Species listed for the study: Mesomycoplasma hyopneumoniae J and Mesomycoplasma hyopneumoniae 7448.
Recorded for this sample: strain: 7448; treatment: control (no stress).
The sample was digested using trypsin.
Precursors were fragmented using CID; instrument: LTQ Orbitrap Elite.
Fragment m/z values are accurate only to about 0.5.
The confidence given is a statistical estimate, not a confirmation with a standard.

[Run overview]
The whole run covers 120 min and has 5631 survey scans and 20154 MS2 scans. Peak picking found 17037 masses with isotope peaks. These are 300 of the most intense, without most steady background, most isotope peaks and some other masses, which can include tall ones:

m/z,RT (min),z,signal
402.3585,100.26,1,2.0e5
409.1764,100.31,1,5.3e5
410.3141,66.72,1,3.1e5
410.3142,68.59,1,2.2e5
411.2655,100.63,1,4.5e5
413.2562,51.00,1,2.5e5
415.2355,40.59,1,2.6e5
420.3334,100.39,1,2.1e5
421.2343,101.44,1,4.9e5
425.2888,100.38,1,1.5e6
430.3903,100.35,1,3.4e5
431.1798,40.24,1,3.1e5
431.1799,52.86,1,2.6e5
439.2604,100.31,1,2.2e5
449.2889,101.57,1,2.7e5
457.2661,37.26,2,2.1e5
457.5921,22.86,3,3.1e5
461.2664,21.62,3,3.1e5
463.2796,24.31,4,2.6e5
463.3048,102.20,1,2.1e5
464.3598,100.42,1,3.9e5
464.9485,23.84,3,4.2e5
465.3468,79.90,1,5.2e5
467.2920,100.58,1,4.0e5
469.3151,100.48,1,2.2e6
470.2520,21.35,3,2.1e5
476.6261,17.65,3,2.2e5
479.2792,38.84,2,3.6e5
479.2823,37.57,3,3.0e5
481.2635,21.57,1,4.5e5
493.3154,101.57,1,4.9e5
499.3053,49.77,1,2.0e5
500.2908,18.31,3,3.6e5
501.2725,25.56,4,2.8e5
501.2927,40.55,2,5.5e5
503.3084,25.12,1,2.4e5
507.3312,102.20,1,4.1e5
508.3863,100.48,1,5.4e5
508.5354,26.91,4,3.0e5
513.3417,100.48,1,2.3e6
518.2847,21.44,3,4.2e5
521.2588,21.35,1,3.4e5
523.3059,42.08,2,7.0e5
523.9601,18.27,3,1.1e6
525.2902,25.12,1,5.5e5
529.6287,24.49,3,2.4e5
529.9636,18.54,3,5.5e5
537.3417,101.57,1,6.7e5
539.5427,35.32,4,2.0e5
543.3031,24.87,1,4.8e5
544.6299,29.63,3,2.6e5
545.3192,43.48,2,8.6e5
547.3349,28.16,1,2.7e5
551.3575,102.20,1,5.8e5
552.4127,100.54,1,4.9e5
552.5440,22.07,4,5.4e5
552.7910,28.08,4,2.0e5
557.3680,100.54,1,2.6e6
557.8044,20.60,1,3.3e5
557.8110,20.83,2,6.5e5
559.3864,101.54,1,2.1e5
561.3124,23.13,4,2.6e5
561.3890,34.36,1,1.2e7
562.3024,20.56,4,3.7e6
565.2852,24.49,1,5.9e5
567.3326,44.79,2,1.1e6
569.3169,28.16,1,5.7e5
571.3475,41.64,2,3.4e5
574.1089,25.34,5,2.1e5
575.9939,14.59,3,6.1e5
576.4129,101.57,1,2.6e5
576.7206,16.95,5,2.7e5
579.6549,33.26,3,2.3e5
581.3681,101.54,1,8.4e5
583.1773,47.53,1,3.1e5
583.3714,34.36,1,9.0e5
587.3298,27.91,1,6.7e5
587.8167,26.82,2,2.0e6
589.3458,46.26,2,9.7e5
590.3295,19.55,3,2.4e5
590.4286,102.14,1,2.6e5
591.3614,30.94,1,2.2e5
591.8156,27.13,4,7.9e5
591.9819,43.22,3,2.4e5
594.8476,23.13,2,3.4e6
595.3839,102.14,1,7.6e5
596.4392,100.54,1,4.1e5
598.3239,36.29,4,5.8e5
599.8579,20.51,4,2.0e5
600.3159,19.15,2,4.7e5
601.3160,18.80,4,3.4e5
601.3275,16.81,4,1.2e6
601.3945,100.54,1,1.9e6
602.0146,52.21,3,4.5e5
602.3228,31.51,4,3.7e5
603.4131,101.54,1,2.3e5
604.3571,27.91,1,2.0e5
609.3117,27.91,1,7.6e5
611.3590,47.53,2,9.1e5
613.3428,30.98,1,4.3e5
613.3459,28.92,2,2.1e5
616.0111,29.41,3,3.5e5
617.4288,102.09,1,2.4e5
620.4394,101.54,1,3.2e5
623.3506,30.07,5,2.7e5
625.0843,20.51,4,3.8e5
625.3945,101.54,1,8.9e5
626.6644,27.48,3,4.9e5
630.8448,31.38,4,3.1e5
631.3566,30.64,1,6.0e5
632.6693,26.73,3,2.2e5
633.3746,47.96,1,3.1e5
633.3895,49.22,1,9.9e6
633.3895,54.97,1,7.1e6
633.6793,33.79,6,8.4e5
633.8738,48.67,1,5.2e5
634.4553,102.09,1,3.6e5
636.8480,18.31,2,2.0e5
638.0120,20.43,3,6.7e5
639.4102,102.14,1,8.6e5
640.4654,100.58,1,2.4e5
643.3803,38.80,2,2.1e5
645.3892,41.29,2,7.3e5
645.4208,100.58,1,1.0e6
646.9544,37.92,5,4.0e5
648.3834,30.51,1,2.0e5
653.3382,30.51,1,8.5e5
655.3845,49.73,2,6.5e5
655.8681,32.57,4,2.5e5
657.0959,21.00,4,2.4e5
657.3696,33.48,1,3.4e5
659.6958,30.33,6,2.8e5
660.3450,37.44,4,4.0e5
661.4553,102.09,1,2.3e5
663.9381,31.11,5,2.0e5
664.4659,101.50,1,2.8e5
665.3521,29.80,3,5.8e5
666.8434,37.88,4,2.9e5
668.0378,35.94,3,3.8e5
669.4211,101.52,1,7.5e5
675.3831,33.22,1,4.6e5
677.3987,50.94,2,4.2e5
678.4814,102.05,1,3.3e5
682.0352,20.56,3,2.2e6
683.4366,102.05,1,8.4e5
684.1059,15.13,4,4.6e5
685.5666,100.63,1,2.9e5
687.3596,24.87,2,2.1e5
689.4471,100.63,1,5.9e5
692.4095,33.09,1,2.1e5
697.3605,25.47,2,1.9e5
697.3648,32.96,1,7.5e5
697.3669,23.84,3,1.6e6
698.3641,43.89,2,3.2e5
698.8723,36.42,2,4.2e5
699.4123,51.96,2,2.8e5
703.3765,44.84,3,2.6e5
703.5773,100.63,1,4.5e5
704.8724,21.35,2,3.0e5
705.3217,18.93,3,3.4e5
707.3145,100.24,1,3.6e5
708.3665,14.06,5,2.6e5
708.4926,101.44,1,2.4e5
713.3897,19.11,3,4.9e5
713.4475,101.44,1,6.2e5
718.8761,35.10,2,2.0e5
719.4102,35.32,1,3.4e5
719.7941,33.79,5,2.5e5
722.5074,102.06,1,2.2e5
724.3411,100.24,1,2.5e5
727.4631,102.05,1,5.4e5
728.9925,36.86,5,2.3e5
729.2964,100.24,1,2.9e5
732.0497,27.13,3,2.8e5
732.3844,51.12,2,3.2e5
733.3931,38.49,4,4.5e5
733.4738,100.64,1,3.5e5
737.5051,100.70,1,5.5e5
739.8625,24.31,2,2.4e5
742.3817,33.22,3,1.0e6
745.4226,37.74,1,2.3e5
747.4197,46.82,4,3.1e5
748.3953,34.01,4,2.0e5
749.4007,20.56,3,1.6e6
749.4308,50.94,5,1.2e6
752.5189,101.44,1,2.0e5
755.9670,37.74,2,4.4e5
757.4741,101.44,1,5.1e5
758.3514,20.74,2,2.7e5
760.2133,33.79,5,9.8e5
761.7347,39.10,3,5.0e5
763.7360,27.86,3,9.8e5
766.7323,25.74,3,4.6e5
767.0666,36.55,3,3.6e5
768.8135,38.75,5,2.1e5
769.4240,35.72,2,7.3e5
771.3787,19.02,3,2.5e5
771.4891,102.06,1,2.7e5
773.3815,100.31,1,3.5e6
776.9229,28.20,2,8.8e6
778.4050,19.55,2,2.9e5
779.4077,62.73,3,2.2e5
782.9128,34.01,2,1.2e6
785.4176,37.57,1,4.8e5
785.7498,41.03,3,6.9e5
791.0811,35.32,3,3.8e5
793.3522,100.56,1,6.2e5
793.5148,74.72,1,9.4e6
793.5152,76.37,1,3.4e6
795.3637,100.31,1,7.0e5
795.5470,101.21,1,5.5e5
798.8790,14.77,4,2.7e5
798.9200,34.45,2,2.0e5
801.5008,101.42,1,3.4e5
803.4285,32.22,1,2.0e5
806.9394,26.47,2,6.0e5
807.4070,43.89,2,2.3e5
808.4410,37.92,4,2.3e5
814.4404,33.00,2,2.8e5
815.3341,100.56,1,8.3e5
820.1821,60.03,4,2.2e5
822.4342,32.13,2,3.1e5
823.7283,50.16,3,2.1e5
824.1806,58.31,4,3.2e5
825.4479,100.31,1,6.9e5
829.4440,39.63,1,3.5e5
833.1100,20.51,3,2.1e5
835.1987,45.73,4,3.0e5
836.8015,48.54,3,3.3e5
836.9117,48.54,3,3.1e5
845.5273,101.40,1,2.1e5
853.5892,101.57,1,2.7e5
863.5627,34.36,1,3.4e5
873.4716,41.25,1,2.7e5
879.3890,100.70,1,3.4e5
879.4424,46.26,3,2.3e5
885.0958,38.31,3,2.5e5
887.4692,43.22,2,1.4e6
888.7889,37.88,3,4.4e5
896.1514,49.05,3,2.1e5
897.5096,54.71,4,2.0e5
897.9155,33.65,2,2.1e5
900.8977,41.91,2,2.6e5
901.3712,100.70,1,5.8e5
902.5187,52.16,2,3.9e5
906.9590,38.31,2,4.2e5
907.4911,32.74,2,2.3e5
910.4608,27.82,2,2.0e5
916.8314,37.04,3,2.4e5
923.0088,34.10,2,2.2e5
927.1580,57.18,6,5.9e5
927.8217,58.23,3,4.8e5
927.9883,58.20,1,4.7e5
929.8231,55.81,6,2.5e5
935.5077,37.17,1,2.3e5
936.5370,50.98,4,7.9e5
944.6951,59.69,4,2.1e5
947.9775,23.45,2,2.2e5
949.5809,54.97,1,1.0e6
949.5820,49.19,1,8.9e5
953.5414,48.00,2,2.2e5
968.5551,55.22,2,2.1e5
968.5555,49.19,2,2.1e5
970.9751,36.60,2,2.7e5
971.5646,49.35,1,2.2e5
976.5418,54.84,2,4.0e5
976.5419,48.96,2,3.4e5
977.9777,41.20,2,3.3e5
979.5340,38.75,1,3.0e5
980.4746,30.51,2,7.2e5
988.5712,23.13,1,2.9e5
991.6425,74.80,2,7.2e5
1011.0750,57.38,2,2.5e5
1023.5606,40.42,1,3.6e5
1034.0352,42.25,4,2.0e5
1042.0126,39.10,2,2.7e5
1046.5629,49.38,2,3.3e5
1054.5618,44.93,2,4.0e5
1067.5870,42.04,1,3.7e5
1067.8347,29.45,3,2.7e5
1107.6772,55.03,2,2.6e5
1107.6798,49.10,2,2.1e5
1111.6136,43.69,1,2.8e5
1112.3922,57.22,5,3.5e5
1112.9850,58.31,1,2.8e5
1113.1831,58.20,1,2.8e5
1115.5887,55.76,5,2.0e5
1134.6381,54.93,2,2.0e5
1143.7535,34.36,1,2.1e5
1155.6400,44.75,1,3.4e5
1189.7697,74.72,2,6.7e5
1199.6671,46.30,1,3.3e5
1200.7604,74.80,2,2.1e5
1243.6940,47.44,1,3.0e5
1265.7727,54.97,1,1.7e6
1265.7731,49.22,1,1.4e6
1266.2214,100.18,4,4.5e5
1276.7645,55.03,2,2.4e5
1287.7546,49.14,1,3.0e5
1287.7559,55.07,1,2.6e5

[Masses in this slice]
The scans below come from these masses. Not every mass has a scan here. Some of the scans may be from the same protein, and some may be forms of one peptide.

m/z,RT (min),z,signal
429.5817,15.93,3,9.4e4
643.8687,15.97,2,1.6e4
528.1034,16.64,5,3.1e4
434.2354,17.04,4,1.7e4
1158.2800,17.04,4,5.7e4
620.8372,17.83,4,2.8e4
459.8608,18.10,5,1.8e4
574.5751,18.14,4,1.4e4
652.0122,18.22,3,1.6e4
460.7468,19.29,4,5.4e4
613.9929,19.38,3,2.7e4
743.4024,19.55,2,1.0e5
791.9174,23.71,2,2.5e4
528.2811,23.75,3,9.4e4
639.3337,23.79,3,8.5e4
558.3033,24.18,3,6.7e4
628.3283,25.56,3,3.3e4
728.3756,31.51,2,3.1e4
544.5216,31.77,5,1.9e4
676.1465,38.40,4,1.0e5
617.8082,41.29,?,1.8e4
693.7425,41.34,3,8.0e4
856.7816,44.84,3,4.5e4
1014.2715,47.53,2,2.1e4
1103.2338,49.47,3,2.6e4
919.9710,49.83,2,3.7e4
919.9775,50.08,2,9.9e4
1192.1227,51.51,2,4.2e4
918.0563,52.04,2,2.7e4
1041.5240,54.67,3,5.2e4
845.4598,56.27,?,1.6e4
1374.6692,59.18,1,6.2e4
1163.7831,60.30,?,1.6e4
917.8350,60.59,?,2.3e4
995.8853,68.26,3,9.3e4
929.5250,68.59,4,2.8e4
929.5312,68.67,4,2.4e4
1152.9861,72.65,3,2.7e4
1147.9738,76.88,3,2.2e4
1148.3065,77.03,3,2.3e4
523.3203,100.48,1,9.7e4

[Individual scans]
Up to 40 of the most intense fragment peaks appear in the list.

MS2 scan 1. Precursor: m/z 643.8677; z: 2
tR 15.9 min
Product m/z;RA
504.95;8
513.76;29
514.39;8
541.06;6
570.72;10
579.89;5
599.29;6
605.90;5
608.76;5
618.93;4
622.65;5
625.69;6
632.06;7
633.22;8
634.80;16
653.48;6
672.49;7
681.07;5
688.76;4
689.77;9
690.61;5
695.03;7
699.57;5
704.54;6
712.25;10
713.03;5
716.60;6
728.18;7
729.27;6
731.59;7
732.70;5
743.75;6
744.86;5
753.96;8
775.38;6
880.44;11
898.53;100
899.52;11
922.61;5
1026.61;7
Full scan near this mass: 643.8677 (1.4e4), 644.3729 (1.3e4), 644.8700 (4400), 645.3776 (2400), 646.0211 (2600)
What each peak is:
513.76 → y9++
570.72 → y10++ or b10++
634.80 → precursor-H2O++
672.49 → y6
880.44 → y8-H2O
898.53 → y8
899.52 → y8 M+1
922.61 → b8
1026.61 → y9
What it could be:
1. FLKPEIGHFAK (prob. 0.99)

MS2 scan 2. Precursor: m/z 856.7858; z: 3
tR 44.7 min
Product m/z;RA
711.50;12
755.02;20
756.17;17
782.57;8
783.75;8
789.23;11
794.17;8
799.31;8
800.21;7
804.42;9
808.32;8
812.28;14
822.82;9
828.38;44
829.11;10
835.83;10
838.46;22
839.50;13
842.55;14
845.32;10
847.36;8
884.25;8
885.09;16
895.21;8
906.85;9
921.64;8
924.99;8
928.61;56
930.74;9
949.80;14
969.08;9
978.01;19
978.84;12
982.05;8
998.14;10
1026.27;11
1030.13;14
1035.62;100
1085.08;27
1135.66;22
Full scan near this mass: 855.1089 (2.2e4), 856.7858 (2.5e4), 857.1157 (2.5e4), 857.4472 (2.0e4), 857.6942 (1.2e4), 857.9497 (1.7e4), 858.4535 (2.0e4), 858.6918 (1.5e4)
What each peak is:
711.50 → y14++
755.02 → y15++
828.38 → y16++
885.09 → y17++
928.61 → y18++
978.01 → y19++
1035.62 → y20++
1085.08 → y21++
1135.66 → y22++
What it could be:
1. LGQTVDVSIFSPGEFVDVTGTSKGK (prob. 0.90)

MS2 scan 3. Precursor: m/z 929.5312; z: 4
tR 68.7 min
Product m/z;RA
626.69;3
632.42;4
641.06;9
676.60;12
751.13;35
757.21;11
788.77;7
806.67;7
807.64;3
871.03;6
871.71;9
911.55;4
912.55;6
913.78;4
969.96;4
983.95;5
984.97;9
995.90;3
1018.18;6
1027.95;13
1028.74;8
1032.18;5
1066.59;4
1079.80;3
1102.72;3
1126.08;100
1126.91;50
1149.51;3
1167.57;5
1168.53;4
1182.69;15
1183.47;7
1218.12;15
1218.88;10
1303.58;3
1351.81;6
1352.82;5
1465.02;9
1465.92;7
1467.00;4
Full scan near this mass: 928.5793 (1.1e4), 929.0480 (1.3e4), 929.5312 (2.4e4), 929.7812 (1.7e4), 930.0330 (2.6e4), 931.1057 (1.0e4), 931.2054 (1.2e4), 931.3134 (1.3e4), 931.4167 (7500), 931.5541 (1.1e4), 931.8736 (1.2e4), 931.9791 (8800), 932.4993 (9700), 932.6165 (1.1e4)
What each peak is:
632.42 → b6
641.06 → b12++
676.60 → b13++
751.13 → y20+++
757.21 → y13++
788.77 → y21+++
1027.95 → y18++
1126.08 → y20++
1167.57 → b11
1168.53 → b11 M+1
1182.69 → y21++
1218.12 → y22++
1351.81 → b13
1352.82 → b13 M+1
1465.02 → b14
1465.92 → b14 M+1
What it could be:
1. VGM(ox)SQLFTTEGIAIPVSIIEVPENIVTKIITKEK via the M+1 peak (prob. 0.45)
2. VGM(ox)SQLFTTEGIAIPVSIIEVPEN(deam)IVTKIITKEK (prob. 0.30)
3. anything else (prob. 0.25)

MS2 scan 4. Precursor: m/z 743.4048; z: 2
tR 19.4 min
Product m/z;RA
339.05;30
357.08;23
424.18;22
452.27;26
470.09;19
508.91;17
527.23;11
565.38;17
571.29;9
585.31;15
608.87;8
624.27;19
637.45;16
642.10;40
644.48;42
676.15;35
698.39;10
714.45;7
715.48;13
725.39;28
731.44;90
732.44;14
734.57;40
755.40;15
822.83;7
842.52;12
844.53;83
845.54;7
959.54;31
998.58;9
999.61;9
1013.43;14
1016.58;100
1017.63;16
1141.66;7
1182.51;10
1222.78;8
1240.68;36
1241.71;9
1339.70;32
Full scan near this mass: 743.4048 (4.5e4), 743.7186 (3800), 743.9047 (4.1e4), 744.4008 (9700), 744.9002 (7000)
What each peak is:
339.05 → b4-H2O
357.08 → b4
452.27 → b5-H2O
470.09 → b5
508.91 → y10++
527.23 → b6
565.38 → y11++
571.29 → b12++
608.87 → y12++
624.27 → b7-H2O
637.45 → y13++
644.48 → y6
714.45 → y7-NH3
731.44 → y7
732.44 → y7 M+1
734.57 → precursor-H2O++
755.40 → b8
842.52 → b9
844.53 → y8
845.54 → y8 M+1
959.54 → y9
998.58 → y10-H2O
1013.43 → b11
1016.58 → y10
1017.63 → y10 M+1
1141.66 → b12
1240.68 → b13
1241.71 → b13 M+1
1339.70 → b14
What it could be:
1. (pyro)-QTGSLGDISGNKVVK (prob. 0.99)

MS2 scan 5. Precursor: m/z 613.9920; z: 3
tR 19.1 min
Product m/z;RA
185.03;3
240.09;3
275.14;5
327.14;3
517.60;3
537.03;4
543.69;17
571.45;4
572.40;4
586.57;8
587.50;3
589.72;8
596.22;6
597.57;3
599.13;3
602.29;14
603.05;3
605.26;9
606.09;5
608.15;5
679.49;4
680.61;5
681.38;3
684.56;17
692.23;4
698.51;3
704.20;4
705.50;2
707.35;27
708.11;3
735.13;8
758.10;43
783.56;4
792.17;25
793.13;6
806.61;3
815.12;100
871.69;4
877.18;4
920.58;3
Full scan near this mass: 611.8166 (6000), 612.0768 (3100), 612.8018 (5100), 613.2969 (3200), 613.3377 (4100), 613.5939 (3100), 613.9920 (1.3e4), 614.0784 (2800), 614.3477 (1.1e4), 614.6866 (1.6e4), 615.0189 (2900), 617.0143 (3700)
What each peak is:
275.14 → y2
537.03 → y4
543.69 → y10-H2O++
605.26 → b5-NH3
606.09 → b5-NH3 M+1
792.17 → y7 or y14++
What it could be:
1. EKNSYNAIQLAAFDKK (prob. 0.99)

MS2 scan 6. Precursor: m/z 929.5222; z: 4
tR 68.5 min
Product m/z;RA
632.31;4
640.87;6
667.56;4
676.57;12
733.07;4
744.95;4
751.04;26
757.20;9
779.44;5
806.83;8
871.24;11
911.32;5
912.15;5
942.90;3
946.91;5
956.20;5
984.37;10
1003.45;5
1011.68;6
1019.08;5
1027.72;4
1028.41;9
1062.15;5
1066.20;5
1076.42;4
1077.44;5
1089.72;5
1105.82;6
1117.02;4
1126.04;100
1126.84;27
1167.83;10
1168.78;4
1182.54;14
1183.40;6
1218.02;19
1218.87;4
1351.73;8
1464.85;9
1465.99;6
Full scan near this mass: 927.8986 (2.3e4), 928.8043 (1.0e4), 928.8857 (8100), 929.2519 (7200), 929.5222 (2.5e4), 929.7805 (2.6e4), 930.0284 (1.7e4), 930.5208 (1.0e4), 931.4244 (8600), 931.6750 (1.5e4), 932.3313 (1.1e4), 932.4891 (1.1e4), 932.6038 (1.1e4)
What each peak is:
632.31 → b6
676.57 → b13++
779.44 → b7
984.37 → y17++
1028.41 → y18++
1126.04 → y20++
1167.83 → b11
1168.78 → b11 M+1
1182.54 → y21++
1218.02 → y22++
1351.73 → b13
1464.85 → b14
1465.99 → b14 M+1
What it could be:
1. VGM(ox)SQLFTTEGIAIPVSIIEVPEN(deam)IVTKIITKEK (prob. 0.60)
2. VGM(ox)SQLFTTEGIAIPVSIIEVPENIVTKIITKEK via the M+1 peak (prob. 0.10)
3. anything else (prob. 0.30)

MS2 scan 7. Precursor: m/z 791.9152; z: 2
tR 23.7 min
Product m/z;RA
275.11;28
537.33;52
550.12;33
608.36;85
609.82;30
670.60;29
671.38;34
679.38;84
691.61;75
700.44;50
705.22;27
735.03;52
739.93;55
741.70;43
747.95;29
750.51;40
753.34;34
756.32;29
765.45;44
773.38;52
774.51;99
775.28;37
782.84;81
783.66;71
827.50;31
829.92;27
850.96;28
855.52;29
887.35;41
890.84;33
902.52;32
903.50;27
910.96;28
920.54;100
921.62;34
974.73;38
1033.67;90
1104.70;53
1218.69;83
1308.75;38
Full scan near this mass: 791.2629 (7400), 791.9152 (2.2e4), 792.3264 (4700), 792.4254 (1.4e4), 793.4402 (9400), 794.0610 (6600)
What each peak is:
275.11 → y2
537.33 → y4
550.12 → b5
608.36 → y5
609.82 → y11++
679.38 → y6
691.61 → y12++
735.03 → y13++
773.38 → b7-H2O
782.84 → precursor-H2O++
920.54 → y8
921.62 → y8 M+1
1033.67 → y9
1104.70 → y10
1218.69 → y11
1308.75 → b12
What it could be:
1. NSYNAIQLAAFDKK (prob. 0.99)

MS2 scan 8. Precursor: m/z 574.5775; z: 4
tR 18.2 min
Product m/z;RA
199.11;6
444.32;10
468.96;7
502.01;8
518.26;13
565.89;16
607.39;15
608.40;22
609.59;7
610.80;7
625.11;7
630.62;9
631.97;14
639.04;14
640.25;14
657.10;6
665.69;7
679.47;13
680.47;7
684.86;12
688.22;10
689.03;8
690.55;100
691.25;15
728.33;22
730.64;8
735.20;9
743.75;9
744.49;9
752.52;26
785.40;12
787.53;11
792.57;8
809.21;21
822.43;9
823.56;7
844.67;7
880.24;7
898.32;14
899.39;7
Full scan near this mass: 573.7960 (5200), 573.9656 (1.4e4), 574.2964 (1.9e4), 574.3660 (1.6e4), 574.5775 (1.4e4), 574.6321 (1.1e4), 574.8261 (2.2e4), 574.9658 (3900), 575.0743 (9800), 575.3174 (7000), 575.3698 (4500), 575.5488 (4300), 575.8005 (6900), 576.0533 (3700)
Against scan 7, this peptide measures about 712.47 Da heavier. Recurring here: that scan's y5, y6, y12++ and y13++.
What each peak is:
199.11 → a2
608.40 → y5
609.59 → y5 M+1
631.97 → b11++
679.47 → y6
680.47 → y6 M+1
688.22 → b12++
690.55 → y18+++
691.25 → y12++
728.33 → y19+++
735.20 → y13++
752.52 → b13++
792.57 → y7
809.21 → b14++
844.67 → b15++
880.24 → b16++
What it could be:
1. IITKEKNSYNAIQLAAFDKK (prob. 0.99)

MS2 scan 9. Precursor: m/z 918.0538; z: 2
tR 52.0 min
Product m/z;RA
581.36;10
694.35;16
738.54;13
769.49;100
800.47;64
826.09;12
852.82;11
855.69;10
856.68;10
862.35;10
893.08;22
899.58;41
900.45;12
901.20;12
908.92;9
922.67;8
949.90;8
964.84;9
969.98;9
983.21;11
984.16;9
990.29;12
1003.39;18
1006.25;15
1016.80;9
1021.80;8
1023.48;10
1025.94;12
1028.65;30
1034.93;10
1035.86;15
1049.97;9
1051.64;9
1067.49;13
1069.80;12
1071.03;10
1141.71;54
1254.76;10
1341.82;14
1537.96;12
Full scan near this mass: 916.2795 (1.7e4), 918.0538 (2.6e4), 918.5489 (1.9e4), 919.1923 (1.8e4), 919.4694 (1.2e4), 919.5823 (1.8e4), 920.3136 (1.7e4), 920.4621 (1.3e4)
What each peak is:
581.36 → b6
769.49 → y14++
800.47 → y7
826.09 → y15++
899.58 → y8
900.45 → y8 M+1
908.92 → precursor-H2O++
1028.65 → y9
1141.71 → y10
1254.76 → y11
1341.82 → y12
1537.96 → y14
What it could be:
1. IAIPVSIIEVPENIVTK (prob. 0.99)

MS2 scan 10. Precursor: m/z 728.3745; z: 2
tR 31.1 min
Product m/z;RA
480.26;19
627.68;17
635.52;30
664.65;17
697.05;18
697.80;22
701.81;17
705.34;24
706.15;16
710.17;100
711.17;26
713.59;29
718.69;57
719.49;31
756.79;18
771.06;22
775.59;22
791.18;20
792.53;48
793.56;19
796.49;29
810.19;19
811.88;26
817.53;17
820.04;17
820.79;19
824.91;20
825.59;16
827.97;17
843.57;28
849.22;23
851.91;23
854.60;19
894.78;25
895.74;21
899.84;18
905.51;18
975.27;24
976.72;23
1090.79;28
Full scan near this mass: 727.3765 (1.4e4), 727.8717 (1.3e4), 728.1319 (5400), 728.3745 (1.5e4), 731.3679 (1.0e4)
What each peak is:
480.26 → y4
627.68 → y11++
664.65 → y6
718.69 → precursor-H2O++
792.53 → y7
793.56 → y7 M+1
905.51 → y8
976.72 → y9
1090.79 → y10
What it could be:
1. NSYNAIQLAAFDK via the M+1 peak (prob. 0.75)
2. NSYDAIQLAAFDK (prob. 0.05)
3. anything else (prob. 0.20)

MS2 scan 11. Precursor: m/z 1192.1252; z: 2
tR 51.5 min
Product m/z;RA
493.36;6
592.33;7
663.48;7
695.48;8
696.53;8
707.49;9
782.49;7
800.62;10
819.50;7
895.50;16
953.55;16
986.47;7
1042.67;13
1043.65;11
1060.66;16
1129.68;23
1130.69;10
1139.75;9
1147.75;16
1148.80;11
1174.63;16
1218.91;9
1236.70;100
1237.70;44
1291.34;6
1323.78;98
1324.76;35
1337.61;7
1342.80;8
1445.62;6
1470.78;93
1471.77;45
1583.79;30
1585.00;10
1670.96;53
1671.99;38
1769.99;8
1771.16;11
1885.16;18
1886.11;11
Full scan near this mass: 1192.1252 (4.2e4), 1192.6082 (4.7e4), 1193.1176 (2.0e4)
What each peak is:
493.36 → y5
592.33 → y6
695.48 → b7-H2O
707.49 → y7
782.49 → b8-H2O
800.62 → b8
895.50 → b9-H2O
953.55 → y9
1042.67 → b10-H2O
1060.66 → b10
1129.68 → b11-H2O
1139.75 → y11
1147.75 → b11
1148.80 → b11 M+1
1236.70 → y12
1237.70 → y12 M+1
1323.78 → y13
1324.76 → y13 M+1
1470.78 → y14
1471.77 → y14 M+1
1583.79 → y15
1670.96 → y16
1671.99 → y16 M+1
1769.99 → y17
1771.16 → y17 M+1
1885.16 → y18
1886.11 → y18 M+1
What it could be:
1. LGQTVDVSIFSPGEFVDVTGTSK (prob. 0.90)

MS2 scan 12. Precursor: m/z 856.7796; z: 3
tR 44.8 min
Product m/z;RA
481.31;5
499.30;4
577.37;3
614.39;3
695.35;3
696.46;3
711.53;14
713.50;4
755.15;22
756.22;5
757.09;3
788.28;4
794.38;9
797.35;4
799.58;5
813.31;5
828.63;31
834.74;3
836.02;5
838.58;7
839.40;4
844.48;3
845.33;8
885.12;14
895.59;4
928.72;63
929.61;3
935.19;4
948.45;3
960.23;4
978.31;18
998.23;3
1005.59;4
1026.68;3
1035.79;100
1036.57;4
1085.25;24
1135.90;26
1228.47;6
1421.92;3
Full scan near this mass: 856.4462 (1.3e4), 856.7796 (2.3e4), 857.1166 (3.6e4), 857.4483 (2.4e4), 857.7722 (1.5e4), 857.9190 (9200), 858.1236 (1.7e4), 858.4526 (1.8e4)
The same precursor as scan 2 and at about the same time. The peaks in common include scan 2's y15++, y16++, y17++, y18++, y19++, y20++, y21++ and y22++.
What each peak is:
481.31 → b5-H2O
499.30 → b5
577.37 → y6
614.39 → b6
695.35 → b7-H2O
711.53 → y14++
713.50 → b7
755.15 → y15++
828.63 → y16++
885.12 → y17++
895.59 → b9-H2O
928.72 → y18++
978.31 → y19++
1035.79 → y20++
1085.25 → y21++
1135.90 → y22++
1228.47 → y24++
1421.92 → y14
What it could be:
1. LGQTVDVSIFSPGEFVDVTGTSKGK (prob. 0.90)

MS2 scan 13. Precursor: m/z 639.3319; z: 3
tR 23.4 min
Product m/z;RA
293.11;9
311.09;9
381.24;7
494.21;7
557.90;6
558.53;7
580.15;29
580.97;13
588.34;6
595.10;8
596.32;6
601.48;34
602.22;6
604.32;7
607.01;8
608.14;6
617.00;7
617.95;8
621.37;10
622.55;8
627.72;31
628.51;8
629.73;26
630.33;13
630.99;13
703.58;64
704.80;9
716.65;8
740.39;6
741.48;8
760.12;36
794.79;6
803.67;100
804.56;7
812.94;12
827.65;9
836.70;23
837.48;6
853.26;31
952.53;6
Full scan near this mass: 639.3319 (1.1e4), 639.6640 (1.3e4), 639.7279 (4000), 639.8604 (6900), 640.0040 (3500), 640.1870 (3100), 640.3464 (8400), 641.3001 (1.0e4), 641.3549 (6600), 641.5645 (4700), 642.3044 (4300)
What each peak is:
293.11 → b3-H2O
311.09 → b3
494.21 → b5-NH3
580.15 → y10++
601.48 → y16+++
629.73 → y11++
703.58 → y12++
740.39 → b7-NH3
760.12 → y13++
803.67 → y14++
853.26 → y15++
What it could be:
1. NPVSLFVPNSDKEVKNE (prob. 0.99)

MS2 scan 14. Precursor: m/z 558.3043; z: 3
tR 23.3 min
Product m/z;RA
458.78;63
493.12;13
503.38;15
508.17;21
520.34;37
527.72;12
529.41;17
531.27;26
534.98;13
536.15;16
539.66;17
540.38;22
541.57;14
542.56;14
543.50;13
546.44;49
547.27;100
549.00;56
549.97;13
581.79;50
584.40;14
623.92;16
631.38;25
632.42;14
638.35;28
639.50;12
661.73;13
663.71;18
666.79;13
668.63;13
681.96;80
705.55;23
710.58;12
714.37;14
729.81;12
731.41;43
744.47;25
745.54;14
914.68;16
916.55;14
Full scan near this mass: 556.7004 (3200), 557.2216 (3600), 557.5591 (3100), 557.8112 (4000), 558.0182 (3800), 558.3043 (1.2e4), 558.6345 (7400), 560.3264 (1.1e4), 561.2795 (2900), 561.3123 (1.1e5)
Against scan 13, the neutral mass is about 243.08 Da lighter. Shifted by that mass, divided by the ion's charge: scan 13's y10++ to 458.78 (y8++ here), y12++ to 581.79 (y10++ here), y13++ to 638.35 (y11++ here), y14++ to 681.96 (y12++ here), y15++ to 731.41 (y13++ here).
What each peak is:
458.78 → y8++
503.38 → y4
520.34 → y14+++
581.79 → y10++
638.35 → y11++
681.96 → y12++
705.55 → y6 or b13-H2O++
714.37 → b13++
731.41 → y13++
916.55 → y8
What it could be:
1. NPVSLFVPNSDKEVK (prob. 0.99)

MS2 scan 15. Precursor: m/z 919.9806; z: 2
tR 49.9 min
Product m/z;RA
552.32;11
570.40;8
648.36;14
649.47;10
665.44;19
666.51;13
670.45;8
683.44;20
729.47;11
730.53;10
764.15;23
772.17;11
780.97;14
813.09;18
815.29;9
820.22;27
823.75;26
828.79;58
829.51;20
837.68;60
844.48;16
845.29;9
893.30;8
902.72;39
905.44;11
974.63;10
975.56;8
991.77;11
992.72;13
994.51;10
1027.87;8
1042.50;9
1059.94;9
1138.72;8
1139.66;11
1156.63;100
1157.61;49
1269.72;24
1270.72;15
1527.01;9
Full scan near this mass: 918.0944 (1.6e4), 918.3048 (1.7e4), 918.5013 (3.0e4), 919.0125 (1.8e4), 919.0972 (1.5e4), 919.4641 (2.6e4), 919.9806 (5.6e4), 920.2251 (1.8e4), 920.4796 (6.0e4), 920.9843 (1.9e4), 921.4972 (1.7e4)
What each peak is:
552.32 → b5-H2O
570.40 → b5
665.44 → b6-H2O
670.45 → y5
683.44 → b6
764.15 → b13++
813.09 → y13++
837.68 → b14++
1042.50 → y8-NH3
1138.72 → y9-H2O
1139.66 → y9-NH3
1156.63 → y9
1157.61 → y9 M+1
1269.72 → y10
1270.72 → y10 M+1
1527.01 → b13
What it could be:
1. TLNQLLPNQFNKDFF (prob. 0.99)

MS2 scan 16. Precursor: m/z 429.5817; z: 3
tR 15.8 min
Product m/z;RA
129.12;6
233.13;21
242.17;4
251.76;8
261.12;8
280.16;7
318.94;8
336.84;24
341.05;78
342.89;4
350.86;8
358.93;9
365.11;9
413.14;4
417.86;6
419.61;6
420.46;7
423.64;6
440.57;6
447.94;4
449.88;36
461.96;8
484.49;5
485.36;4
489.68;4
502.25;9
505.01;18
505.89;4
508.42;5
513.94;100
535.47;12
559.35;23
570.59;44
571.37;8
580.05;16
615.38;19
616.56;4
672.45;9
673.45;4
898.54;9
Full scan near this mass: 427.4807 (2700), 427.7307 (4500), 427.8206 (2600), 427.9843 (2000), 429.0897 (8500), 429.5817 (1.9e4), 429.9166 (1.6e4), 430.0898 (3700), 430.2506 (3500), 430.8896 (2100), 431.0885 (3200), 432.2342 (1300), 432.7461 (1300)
The same neutral mass as scan 1, in a different charge state and at about the same time. Recurring here: scan 1's y6, y8 and y9++.
What each peak is:
129.12 → y1-H2O
233.13 → a2
251.76 → y4++
261.12 → b2
280.16 → y5++
336.84 → y6++
342.89 → y9+++
365.11 → y3 or b6++
423.64 → precursor-H2O+++
449.88 → y8++
461.96 → b8++
502.25 → y4
505.01 → y9-H2O++
513.94 → y9++
535.47 → b9++
559.35 → y5
570.59 → y10++
615.38 → b5
616.56 → b5 M+1
672.45 → y6
673.45 → y6 M+1
898.54 → y8
What it could be:
1. FLKPEIGHFAK (prob. 0.99)

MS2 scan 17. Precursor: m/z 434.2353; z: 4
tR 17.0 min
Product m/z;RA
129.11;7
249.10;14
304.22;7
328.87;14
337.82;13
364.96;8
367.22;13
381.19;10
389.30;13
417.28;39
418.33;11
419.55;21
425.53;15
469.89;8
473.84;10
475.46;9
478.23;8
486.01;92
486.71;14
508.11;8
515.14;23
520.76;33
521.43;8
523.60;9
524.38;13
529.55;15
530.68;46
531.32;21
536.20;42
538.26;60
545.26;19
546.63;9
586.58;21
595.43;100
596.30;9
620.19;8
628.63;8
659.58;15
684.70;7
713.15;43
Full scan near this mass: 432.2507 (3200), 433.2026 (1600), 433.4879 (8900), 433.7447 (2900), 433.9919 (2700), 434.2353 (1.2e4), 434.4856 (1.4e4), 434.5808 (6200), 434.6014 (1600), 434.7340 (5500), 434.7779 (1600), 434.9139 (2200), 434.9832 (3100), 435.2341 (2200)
What each peak is:
304.22 → b2
337.82 → b5++
364.96 → b8+++
367.22 → y3
389.30 → a3
417.28 → b3
418.33 → b3 M+1
478.23 → y4-NH3
530.68 → y8++
545.26 → b4
595.43 → y9++
620.19 → b9++
659.58 → y10++
684.70 → b10++
713.15 → b11++
What it could be:
1. RFIKEFRDFQGYK (prob. 0.99)

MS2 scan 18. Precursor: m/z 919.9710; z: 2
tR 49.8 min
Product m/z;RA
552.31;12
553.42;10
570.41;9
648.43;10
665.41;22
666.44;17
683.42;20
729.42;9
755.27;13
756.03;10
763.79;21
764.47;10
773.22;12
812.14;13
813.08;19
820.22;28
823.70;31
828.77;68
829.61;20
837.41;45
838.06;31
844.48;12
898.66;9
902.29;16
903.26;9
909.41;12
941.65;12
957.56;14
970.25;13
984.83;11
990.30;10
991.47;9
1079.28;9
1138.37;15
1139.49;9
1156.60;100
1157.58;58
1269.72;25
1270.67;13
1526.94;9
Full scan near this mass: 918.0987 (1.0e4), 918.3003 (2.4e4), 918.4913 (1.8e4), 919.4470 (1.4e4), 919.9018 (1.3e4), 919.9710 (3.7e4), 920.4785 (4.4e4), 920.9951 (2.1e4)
Same precursor as scan 15 and at about the same time. The peaks in common include that scan's b5, b6, b13, b14++, y9, y10 and y13++.
What each peak is:
552.31 → b5-H2O
570.41 → b5
665.41 → b6-H2O
683.42 → b6
813.08 → y13++
837.41 → b14++
1156.60 → y9
1157.58 → y9 M+1
1269.72 → y10
1270.67 → y10 M+1
1526.94 → b13
What it could be:
1. TLNQLLPNQFNKDFF (prob. 0.90)

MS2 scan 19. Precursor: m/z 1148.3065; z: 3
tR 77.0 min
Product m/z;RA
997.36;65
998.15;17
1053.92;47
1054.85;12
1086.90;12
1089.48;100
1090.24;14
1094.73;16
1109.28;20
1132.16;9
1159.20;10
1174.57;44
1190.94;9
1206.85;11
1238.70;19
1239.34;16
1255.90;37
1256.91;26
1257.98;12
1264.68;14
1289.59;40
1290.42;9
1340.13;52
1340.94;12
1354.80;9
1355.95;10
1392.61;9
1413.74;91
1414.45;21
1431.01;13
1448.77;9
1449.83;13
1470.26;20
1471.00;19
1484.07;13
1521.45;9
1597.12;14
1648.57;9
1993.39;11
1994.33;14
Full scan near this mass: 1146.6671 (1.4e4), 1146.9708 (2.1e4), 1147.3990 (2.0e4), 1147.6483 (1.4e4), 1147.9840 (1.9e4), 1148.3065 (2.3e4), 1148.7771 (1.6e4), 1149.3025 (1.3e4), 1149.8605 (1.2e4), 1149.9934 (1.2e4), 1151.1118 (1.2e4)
What each peak is:
997.36 → y18++
1053.92 → y19++
1089.48 → y20++
1094.73 → b10
1174.57 → y22++
1206.85 → b23++
1239.34 → y23++
1264.68 → b12
1289.59 → y24++
1340.13 → y25++
1355.95 → y12
1413.74 → y26++
1448.77 → b14
1648.57 → b31++
What it could be:
1. VGMSQLFTTEGIAIPVSIIEVPEN(deam)IVTKIITK via the M+1 peak (prob. 0.80)
2. VGMSQ(deam)LFTTEGIAIPVSIIEVPEN(deam)IVTKIITK (prob. 0.10)

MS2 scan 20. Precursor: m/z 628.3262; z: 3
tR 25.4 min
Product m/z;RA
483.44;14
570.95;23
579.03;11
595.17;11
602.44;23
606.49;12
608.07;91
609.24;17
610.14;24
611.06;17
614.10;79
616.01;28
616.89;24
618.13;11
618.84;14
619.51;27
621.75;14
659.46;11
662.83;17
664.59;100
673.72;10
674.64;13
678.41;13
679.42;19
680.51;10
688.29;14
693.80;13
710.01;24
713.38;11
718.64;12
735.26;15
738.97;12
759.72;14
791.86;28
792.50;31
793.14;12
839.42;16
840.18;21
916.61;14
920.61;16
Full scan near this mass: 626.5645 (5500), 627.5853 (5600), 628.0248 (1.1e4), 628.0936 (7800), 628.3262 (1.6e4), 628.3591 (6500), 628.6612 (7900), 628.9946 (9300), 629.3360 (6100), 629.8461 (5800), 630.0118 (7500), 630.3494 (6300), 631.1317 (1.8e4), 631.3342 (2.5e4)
What each peak is:
608.07 → y5
609.24 → y5 M+1
679.42 → y6
680.51 → y6 M+1
792.50 → y7
920.61 → y8
What it could be:
1. EK(ac)NSYDAIQLAAFDKK (prob. 0.75)
2. (ac)-EKNSYDAIQLAAFDKK (prob. 0.10)

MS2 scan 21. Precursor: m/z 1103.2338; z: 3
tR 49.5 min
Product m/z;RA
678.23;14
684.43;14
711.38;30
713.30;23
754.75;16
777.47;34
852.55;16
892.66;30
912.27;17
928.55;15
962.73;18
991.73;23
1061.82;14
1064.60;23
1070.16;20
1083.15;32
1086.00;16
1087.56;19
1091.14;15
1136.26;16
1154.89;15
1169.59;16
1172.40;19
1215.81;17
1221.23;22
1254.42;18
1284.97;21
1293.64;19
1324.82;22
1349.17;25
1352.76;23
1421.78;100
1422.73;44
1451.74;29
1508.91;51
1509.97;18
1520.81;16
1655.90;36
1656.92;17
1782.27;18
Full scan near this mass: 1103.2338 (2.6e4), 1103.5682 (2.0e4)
What each peak is:
711.38 → y14++ or a6
777.47 → y8
852.55 → b7
892.66 → y9
928.55 → y18++
991.73 → y10
1064.60 → y30+++
1284.97 → y25++
1324.82 → y13
1349.17 → y26++
1352.76 → b12
1421.78 → y14
1422.73 → y14 M+1
1451.74 → b13
1508.91 → y15
1509.97 → y15 M+1
1520.81 → b14-H2O
1655.90 → y16
1656.92 → y16 M+1
What it could be:
1. DFQGYKLGQTVDVSIFSPGEFVDVTGTSKGK via the M+1 peak (prob. 0.85)
2. anything else (prob. 0.15)

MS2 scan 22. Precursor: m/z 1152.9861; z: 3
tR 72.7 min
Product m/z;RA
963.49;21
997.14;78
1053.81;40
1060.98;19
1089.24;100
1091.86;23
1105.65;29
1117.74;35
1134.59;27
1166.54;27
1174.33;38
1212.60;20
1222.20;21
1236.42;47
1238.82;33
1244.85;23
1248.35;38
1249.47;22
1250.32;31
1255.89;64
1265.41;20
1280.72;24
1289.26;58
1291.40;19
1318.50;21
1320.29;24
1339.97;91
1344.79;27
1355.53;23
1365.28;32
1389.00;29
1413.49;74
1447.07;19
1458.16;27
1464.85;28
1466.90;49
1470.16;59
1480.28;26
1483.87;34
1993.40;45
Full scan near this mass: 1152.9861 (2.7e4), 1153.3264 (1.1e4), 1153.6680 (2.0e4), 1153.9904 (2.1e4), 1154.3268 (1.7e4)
What each peak is:
963.49 → b9-H2O
997.14 → y18++
1053.81 → y19++
1089.24 → y20++
1174.33 → y22++
1238.82 → y23++
1255.89 → y11
1280.72 → b12
1289.26 → y24++
1339.97 → y25++
1413.49 → y26++
1464.85 → b14
1470.16 → y27++
1483.87 → y13
1993.40 → y18
What it could be:
1. VGM(ox)SQLFTTEGIAIPVSIIEVPENIVTKIITK (prob. 0.90)

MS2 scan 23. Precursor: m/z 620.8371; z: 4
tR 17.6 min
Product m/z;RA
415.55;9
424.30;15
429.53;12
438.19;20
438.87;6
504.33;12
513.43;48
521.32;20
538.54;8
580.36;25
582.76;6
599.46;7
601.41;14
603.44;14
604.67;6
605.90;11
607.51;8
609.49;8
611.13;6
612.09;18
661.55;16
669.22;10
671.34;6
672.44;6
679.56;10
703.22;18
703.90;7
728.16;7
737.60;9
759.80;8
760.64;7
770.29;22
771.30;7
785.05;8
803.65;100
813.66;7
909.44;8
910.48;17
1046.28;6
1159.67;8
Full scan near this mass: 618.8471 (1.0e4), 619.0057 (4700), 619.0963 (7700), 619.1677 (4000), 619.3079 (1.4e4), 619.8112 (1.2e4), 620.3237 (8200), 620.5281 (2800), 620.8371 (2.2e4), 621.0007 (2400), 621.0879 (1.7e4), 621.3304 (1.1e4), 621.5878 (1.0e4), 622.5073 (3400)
Compared with scan 13, this peptide measures about 564.35 Da heavier. The peaks in common include scan 13's y10++, y12++, y13++ and y14++.
What each peak is:
438.19 → b8++
538.54 → b10++
580.36 → y10++
601.41 → y16+++ or y5-NH3
612.09 → b11++
661.55 → b12++
679.56 → b6
703.22 → y12++
759.80 → y13++
785.05 → y21+++
803.65 → y14++
1046.28 → b19++
1159.67 → y10
What it could be:
1. KPNPKNPVSLFVPNSDKEVKNE (prob. 0.90)

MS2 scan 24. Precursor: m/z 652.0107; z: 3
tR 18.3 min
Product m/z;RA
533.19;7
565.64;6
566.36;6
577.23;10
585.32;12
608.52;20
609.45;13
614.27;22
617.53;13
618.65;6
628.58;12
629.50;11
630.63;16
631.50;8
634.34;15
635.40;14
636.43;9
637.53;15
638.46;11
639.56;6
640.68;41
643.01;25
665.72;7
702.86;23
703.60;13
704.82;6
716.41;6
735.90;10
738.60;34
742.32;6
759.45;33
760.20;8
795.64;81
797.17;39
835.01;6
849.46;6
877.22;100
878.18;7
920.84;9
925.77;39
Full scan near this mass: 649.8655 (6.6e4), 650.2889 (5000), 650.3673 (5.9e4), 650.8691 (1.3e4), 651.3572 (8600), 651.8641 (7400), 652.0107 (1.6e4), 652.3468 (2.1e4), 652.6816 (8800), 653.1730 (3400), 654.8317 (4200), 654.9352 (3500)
Against scan 7, this peptide measures about 371.19 Da heavier. Shifted by that mass, divided by the ion's charge: scan 7's y11++ to 795.64 (y14++ here), y12++ to 877.22 (y15++ here), y13++ to 920.84 (y16++ here).
What each peak is:
533.19 → b5-NH3
585.32 → y15+++
614.27 → y16+++
702.86 → y12++
738.60 → y13++
795.64 → y14++
877.22 → y15++
920.84 → y16++
What it could be:
1. NSYNAIQLAAFDKKQSR (prob. 0.85)
2. anything else (prob. 0.15)

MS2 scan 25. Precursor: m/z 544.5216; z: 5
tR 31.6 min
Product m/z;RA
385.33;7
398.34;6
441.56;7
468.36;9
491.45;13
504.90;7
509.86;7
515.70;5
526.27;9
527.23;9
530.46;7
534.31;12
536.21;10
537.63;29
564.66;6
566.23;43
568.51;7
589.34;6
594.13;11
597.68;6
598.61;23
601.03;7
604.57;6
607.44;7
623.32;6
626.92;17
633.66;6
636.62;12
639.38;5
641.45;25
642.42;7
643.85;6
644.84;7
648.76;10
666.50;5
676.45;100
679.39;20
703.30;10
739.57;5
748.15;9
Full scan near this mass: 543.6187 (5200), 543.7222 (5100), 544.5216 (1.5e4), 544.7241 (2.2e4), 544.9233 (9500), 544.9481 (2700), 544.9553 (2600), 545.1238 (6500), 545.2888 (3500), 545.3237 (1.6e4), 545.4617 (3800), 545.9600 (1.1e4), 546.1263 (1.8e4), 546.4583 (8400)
What each peak is:
398.34 → y4
491.45 → y10++
566.23 → y6-H2O
604.57 → y12++
623.32 → y7-H2O
636.62 → y18+++
641.45 → y7
679.39 → y19+++
What it could be:
1. QSLEIIKVDKENNLLVLKGSVPGPK (prob. 0.90)

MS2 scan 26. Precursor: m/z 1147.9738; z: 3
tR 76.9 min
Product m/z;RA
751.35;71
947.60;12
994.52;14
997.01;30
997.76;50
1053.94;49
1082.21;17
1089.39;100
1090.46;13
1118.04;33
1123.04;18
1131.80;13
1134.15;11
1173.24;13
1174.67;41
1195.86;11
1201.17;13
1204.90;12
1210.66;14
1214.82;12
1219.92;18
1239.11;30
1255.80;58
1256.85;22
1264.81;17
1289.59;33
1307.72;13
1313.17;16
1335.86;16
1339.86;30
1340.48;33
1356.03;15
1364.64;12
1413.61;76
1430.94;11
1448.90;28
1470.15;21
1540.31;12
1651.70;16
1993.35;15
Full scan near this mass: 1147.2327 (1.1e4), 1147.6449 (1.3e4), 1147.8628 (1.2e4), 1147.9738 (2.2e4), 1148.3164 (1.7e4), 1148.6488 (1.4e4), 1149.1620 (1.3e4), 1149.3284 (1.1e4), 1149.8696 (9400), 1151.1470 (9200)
Compared with scan 22, the neutral mass is about 15.04 Da lighter. Recurring here: scan 22's y22++, y23++ and y24++.
What each peak is:
947.60 → b9-H2O
997.76 → y18++
1174.67 → y22++
1239.11 → y23++
1264.81 → b12
1289.59 → y24++
1335.86 → b13
1340.48 → y25++
1356.03 → y12
1430.94 → b14-H2O
1448.90 → b14
What it could be:
1. VGMSQLFTTEGIAIPVSIIEVPEN(deam)IVTKIITK (prob. 0.60)
2. anything else (prob. 0.40)

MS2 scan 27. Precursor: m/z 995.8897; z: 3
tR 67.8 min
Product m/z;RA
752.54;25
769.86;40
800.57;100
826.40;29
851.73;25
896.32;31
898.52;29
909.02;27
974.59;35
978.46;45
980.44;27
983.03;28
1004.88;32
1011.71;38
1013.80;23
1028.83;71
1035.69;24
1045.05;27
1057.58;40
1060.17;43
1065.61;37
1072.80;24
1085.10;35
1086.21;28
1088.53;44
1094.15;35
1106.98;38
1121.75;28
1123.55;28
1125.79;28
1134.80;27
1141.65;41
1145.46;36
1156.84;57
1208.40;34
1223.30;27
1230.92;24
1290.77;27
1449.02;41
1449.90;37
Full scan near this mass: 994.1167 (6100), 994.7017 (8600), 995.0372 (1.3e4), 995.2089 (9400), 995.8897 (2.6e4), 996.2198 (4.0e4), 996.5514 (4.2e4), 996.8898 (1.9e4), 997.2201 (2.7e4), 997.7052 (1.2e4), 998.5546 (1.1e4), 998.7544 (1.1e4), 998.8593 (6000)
Against scan 9, this peptide measures about 1150.55 Da heavier. The peaks in common include scan 9's y7, y9, y10, y14++ and y15++.
What each peak is:
769.86 → y14++
800.57 → y7
826.40 → y15++
1028.83 → y9
1123.55 → a11 or y10-H2O
1141.65 → y10
1449.02 → b14
1449.90 → b14 M+1
What it could be:
1. VGMSQLFTTEGIAIPVSIIEVPENIVTK (prob. 0.60)
2. anything else (prob. 0.40)

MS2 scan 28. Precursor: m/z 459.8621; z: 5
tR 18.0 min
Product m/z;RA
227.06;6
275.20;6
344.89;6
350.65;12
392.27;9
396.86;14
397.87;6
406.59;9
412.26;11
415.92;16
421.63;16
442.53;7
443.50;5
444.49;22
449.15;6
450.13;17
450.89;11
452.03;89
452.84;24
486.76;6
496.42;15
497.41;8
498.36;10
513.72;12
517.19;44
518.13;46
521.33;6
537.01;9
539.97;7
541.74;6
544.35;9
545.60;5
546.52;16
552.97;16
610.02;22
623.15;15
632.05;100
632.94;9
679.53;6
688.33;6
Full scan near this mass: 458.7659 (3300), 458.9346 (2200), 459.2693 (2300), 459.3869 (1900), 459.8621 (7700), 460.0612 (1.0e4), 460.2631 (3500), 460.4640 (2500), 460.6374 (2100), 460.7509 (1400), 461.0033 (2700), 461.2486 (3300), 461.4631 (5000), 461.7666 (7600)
What each peak is:
227.06 → b2
275.20 → y2
396.86 → y7++
517.19 → y9++
552.97 → y10++
610.02 → y11++
632.05 → b11++
688.33 → b12++
What it could be:
1. IITKEKNSYNAIQLAAFDKK (prob. 0.90)

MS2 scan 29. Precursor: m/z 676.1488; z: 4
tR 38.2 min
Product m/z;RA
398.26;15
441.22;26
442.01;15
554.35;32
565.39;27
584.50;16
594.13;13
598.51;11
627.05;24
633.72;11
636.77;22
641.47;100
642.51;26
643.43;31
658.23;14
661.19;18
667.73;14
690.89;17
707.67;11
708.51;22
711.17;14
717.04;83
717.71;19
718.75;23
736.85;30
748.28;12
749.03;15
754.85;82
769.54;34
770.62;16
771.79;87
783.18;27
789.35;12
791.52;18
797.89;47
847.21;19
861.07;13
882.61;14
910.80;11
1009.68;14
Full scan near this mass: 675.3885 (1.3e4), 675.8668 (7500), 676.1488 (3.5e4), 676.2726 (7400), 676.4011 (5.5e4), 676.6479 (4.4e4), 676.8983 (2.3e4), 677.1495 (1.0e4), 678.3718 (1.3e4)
Compared with scan 25, the neutral mass is about 17.01 Da lighter. The peaks in common include scan 25's y4, y7 and y18+++.
What each peak is:
398.26 → y4
441.22 → b4
554.35 → b5
565.39 → y16+++
584.50 → y6
636.77 → y18+++
641.47 → y7
642.51 → y7 M+1
690.89 → b12++
717.04 → y20+++
718.75 → y14++
748.28 → b13++
754.85 → y21+++
769.54 → y8
770.62 → y8 M+1
783.18 → y15++
797.89 → y22+++
847.21 → y16++
861.07 → b15++
882.61 → y9
910.80 → b16++
What it could be:
1. (pyro)-QSLEIIKVDKENNLLVLKGSVPGPK (prob. 0.99)

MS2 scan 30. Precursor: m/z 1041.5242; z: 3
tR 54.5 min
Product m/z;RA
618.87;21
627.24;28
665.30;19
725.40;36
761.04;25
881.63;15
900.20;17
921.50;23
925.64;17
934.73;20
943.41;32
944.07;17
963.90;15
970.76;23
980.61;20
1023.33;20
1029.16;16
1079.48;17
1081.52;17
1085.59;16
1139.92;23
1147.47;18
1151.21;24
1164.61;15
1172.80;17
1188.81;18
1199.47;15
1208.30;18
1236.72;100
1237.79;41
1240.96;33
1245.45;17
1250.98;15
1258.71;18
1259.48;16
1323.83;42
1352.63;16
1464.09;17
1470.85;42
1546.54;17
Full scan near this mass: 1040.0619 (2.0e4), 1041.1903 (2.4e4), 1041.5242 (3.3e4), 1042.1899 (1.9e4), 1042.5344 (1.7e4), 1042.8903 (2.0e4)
What each peak is:
761.04 → b14-H2O++
881.63 → a8
900.20 → b16++
943.41 → y18++ or b17++
1199.47 → b22-H2O++
1208.30 → b22++
1236.72 → y12
1323.83 → y13
1470.85 → y14
What it could be:
1. DFQGYKLGQTVDVSIFSPGEFVDVTGTSK via the M+1 peak (prob. 0.80)
2. DFQ(deam)GYKLGQTVDVSIFSPGEFVDVTGTSK (prob. 0.05)
3. DFQGYKLGQ(deam)TVDVSIFSPGEFVDVTGTSK (prob. 0.05)

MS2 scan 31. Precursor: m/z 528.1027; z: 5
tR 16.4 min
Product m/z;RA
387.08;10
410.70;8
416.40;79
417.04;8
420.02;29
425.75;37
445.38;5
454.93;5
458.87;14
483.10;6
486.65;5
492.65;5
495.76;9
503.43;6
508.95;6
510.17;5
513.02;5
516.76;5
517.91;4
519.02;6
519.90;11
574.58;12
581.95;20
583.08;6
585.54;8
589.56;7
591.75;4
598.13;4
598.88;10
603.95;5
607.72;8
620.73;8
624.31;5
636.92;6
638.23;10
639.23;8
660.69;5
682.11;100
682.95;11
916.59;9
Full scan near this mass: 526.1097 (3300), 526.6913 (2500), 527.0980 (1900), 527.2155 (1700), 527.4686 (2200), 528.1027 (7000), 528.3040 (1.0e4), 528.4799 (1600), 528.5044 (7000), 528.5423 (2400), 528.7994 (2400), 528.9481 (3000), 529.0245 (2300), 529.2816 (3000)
Compared with scan 14, this peptide measures about 963.59 Da heavier. The peaks in common include that scan's y4, y8, y8++, y10++ and y12++.
What each peak is:
425.75 → b12+++
458.87 → y8++
503.43 → y4
574.58 → b16+++
581.95 → y10++
638.23 → b12++ or y11++
682.11 → y12++
916.59 → y8
What it could be:
1. SAIKKPNPKNPVSLFVPNSDKEVK (prob. 0.90)

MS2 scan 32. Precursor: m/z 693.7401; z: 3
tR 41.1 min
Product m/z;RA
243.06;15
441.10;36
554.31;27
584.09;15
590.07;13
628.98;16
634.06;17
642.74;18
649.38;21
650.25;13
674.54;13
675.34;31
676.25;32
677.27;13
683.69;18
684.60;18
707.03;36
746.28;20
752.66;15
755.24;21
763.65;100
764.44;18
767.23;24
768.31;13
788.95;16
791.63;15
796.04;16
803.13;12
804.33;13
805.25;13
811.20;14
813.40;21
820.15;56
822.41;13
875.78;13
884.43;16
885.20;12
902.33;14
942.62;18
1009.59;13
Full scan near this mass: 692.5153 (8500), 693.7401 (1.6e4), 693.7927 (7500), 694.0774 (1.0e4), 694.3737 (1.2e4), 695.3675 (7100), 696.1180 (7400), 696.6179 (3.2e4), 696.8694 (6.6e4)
What each peak is:
243.06 → y2-NH3
441.10 → b4
554.31 → b5
634.06 → b11++ or y11-H2O++
642.74 → y11++
649.38 → b6-H2O
707.03 → y12++
763.65 → y13++
804.33 → b14++
813.40 → y7
820.15 → y14++
884.43 → y15++
942.62 → y8
1009.59 → b9
What it could be:
1. (pyro)-QSLEIIKVDKENNLLVLK (prob. 0.99)

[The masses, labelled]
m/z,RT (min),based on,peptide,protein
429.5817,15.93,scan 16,FLKPEIGHFAK,rplC
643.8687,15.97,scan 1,FLKPEIGHFAK,rplC
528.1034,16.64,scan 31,SAIKKPNPKNPVSLFVPNSDKEVK,rplC
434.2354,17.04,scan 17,RFIKEFRDFQGYK,rplC
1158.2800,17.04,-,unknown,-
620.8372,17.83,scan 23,KPNPKNPVSLFVPNSDKEVKNE,rplC
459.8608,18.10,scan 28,IITKEKNSYNAIQLAAFDKK,rplC
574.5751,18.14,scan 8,IITKEKNSYNAIQLAAFDKK,rplC
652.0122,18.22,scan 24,NSYNAIQLAAFDKKQSR,rplC
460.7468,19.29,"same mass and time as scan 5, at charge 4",EKNSYNAIQLAAFDKK,rplC
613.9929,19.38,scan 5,EKNSYNAIQLAAFDKK,rplC
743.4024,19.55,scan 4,(pyro)-QTGSLGDISGNKVVK,rplC
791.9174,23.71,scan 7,NSYNAIQLAAFDKK,rplC
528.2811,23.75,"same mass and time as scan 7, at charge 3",NSYNAIQLAAFDKK,rplC
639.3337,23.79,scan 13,NPVSLFVPNSDKEVKNE,rplC
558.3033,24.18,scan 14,NPVSLFVPNSDKEVK,rplC
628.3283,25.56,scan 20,EK(ac)NSYDAIQLAAFDKK (site uncertain),rplC (or a close relative)
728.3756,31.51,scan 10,NSYNAIQLAAFDK via the M+1 peak (uncertain),-
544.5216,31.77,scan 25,QSLEIIKVDKENNLLVLKGSVPGPK,rplC
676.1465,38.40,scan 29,(pyro)-QSLEIIKVDKENNLLVLKGSVPGPK,rplC
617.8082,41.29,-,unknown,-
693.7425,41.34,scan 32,(pyro)-QSLEIIKVDKENNLLVLK,rplC
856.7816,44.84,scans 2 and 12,LGQTVDVSIFSPGEFVDVTGTSKGK,rplC
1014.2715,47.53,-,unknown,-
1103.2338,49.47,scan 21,DFQGYKLGQTVDVSIFSPGEFVDVTGTSKGK via the M+1 peak,rplC
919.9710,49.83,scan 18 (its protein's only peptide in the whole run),TLNQLLPNQFNKDFF,cdd (rests on one peptide)
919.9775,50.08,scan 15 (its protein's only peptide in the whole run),TLNQLLPNQFNKDFF,cdd (rests on one peptide)
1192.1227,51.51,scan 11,LGQTVDVSIFSPGEFVDVTGTSK,rplC
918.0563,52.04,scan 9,IAIPVSIIEVPENIVTK,rplC
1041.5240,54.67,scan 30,DFQGYKLGQTVDVSIFSPGEFVDVTGTSK via the M+1 peak (uncertain),rplC
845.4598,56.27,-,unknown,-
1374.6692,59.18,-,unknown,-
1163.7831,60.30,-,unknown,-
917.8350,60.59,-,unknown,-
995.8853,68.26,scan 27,VGMSQLFTTEGIAIPVSIIEVPENIVTK (uncertain),"rplC, if the peptide is right"
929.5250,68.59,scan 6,VGM(ox)SQLFTTEGIAIPVSIIEVPEN(deam)IVTKIITKEK (uncertain),"rplC, if the peptide is right"
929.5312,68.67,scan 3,VGM(ox)SQLFTTEGIAIPVSIIEVPENIVTKIITKEK via the M+1 peak (only a guess),"rplC, if the peptide is right"
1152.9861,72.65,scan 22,VGM(ox)SQLFTTEGIAIPVSIIEVPENIVTKIITK,rplC
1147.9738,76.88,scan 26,VGMSQLFTTEGIAIPVSIIEVPEN(deam)IVTKIITK (uncertain),"rplC, if the peptide is right"
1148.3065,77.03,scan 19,VGMSQLFTTEGIAIPVSIIEVPEN(deam)IVTKIITK via the M+1 peak (uncertain),rplC
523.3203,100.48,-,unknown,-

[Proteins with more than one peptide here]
- Scans 1, 2, 4, 5, 7, 8, 9, 11, 12, 13, 14, 16, 17, 19, 20, 21, 22, 23, 24, 25, 28, 29, 30, 31 and 32: 20 peptides of Large ribosomal subunit protein uL3 (rplC, Q4A8H1). These scans cover residues 9-70, 77-114, 143-157, 173-197 and 205-230 of its 230 residues. 1 of the peptides could also come from a close relative. Scans 3, 6, 26 and 27 may belong here too.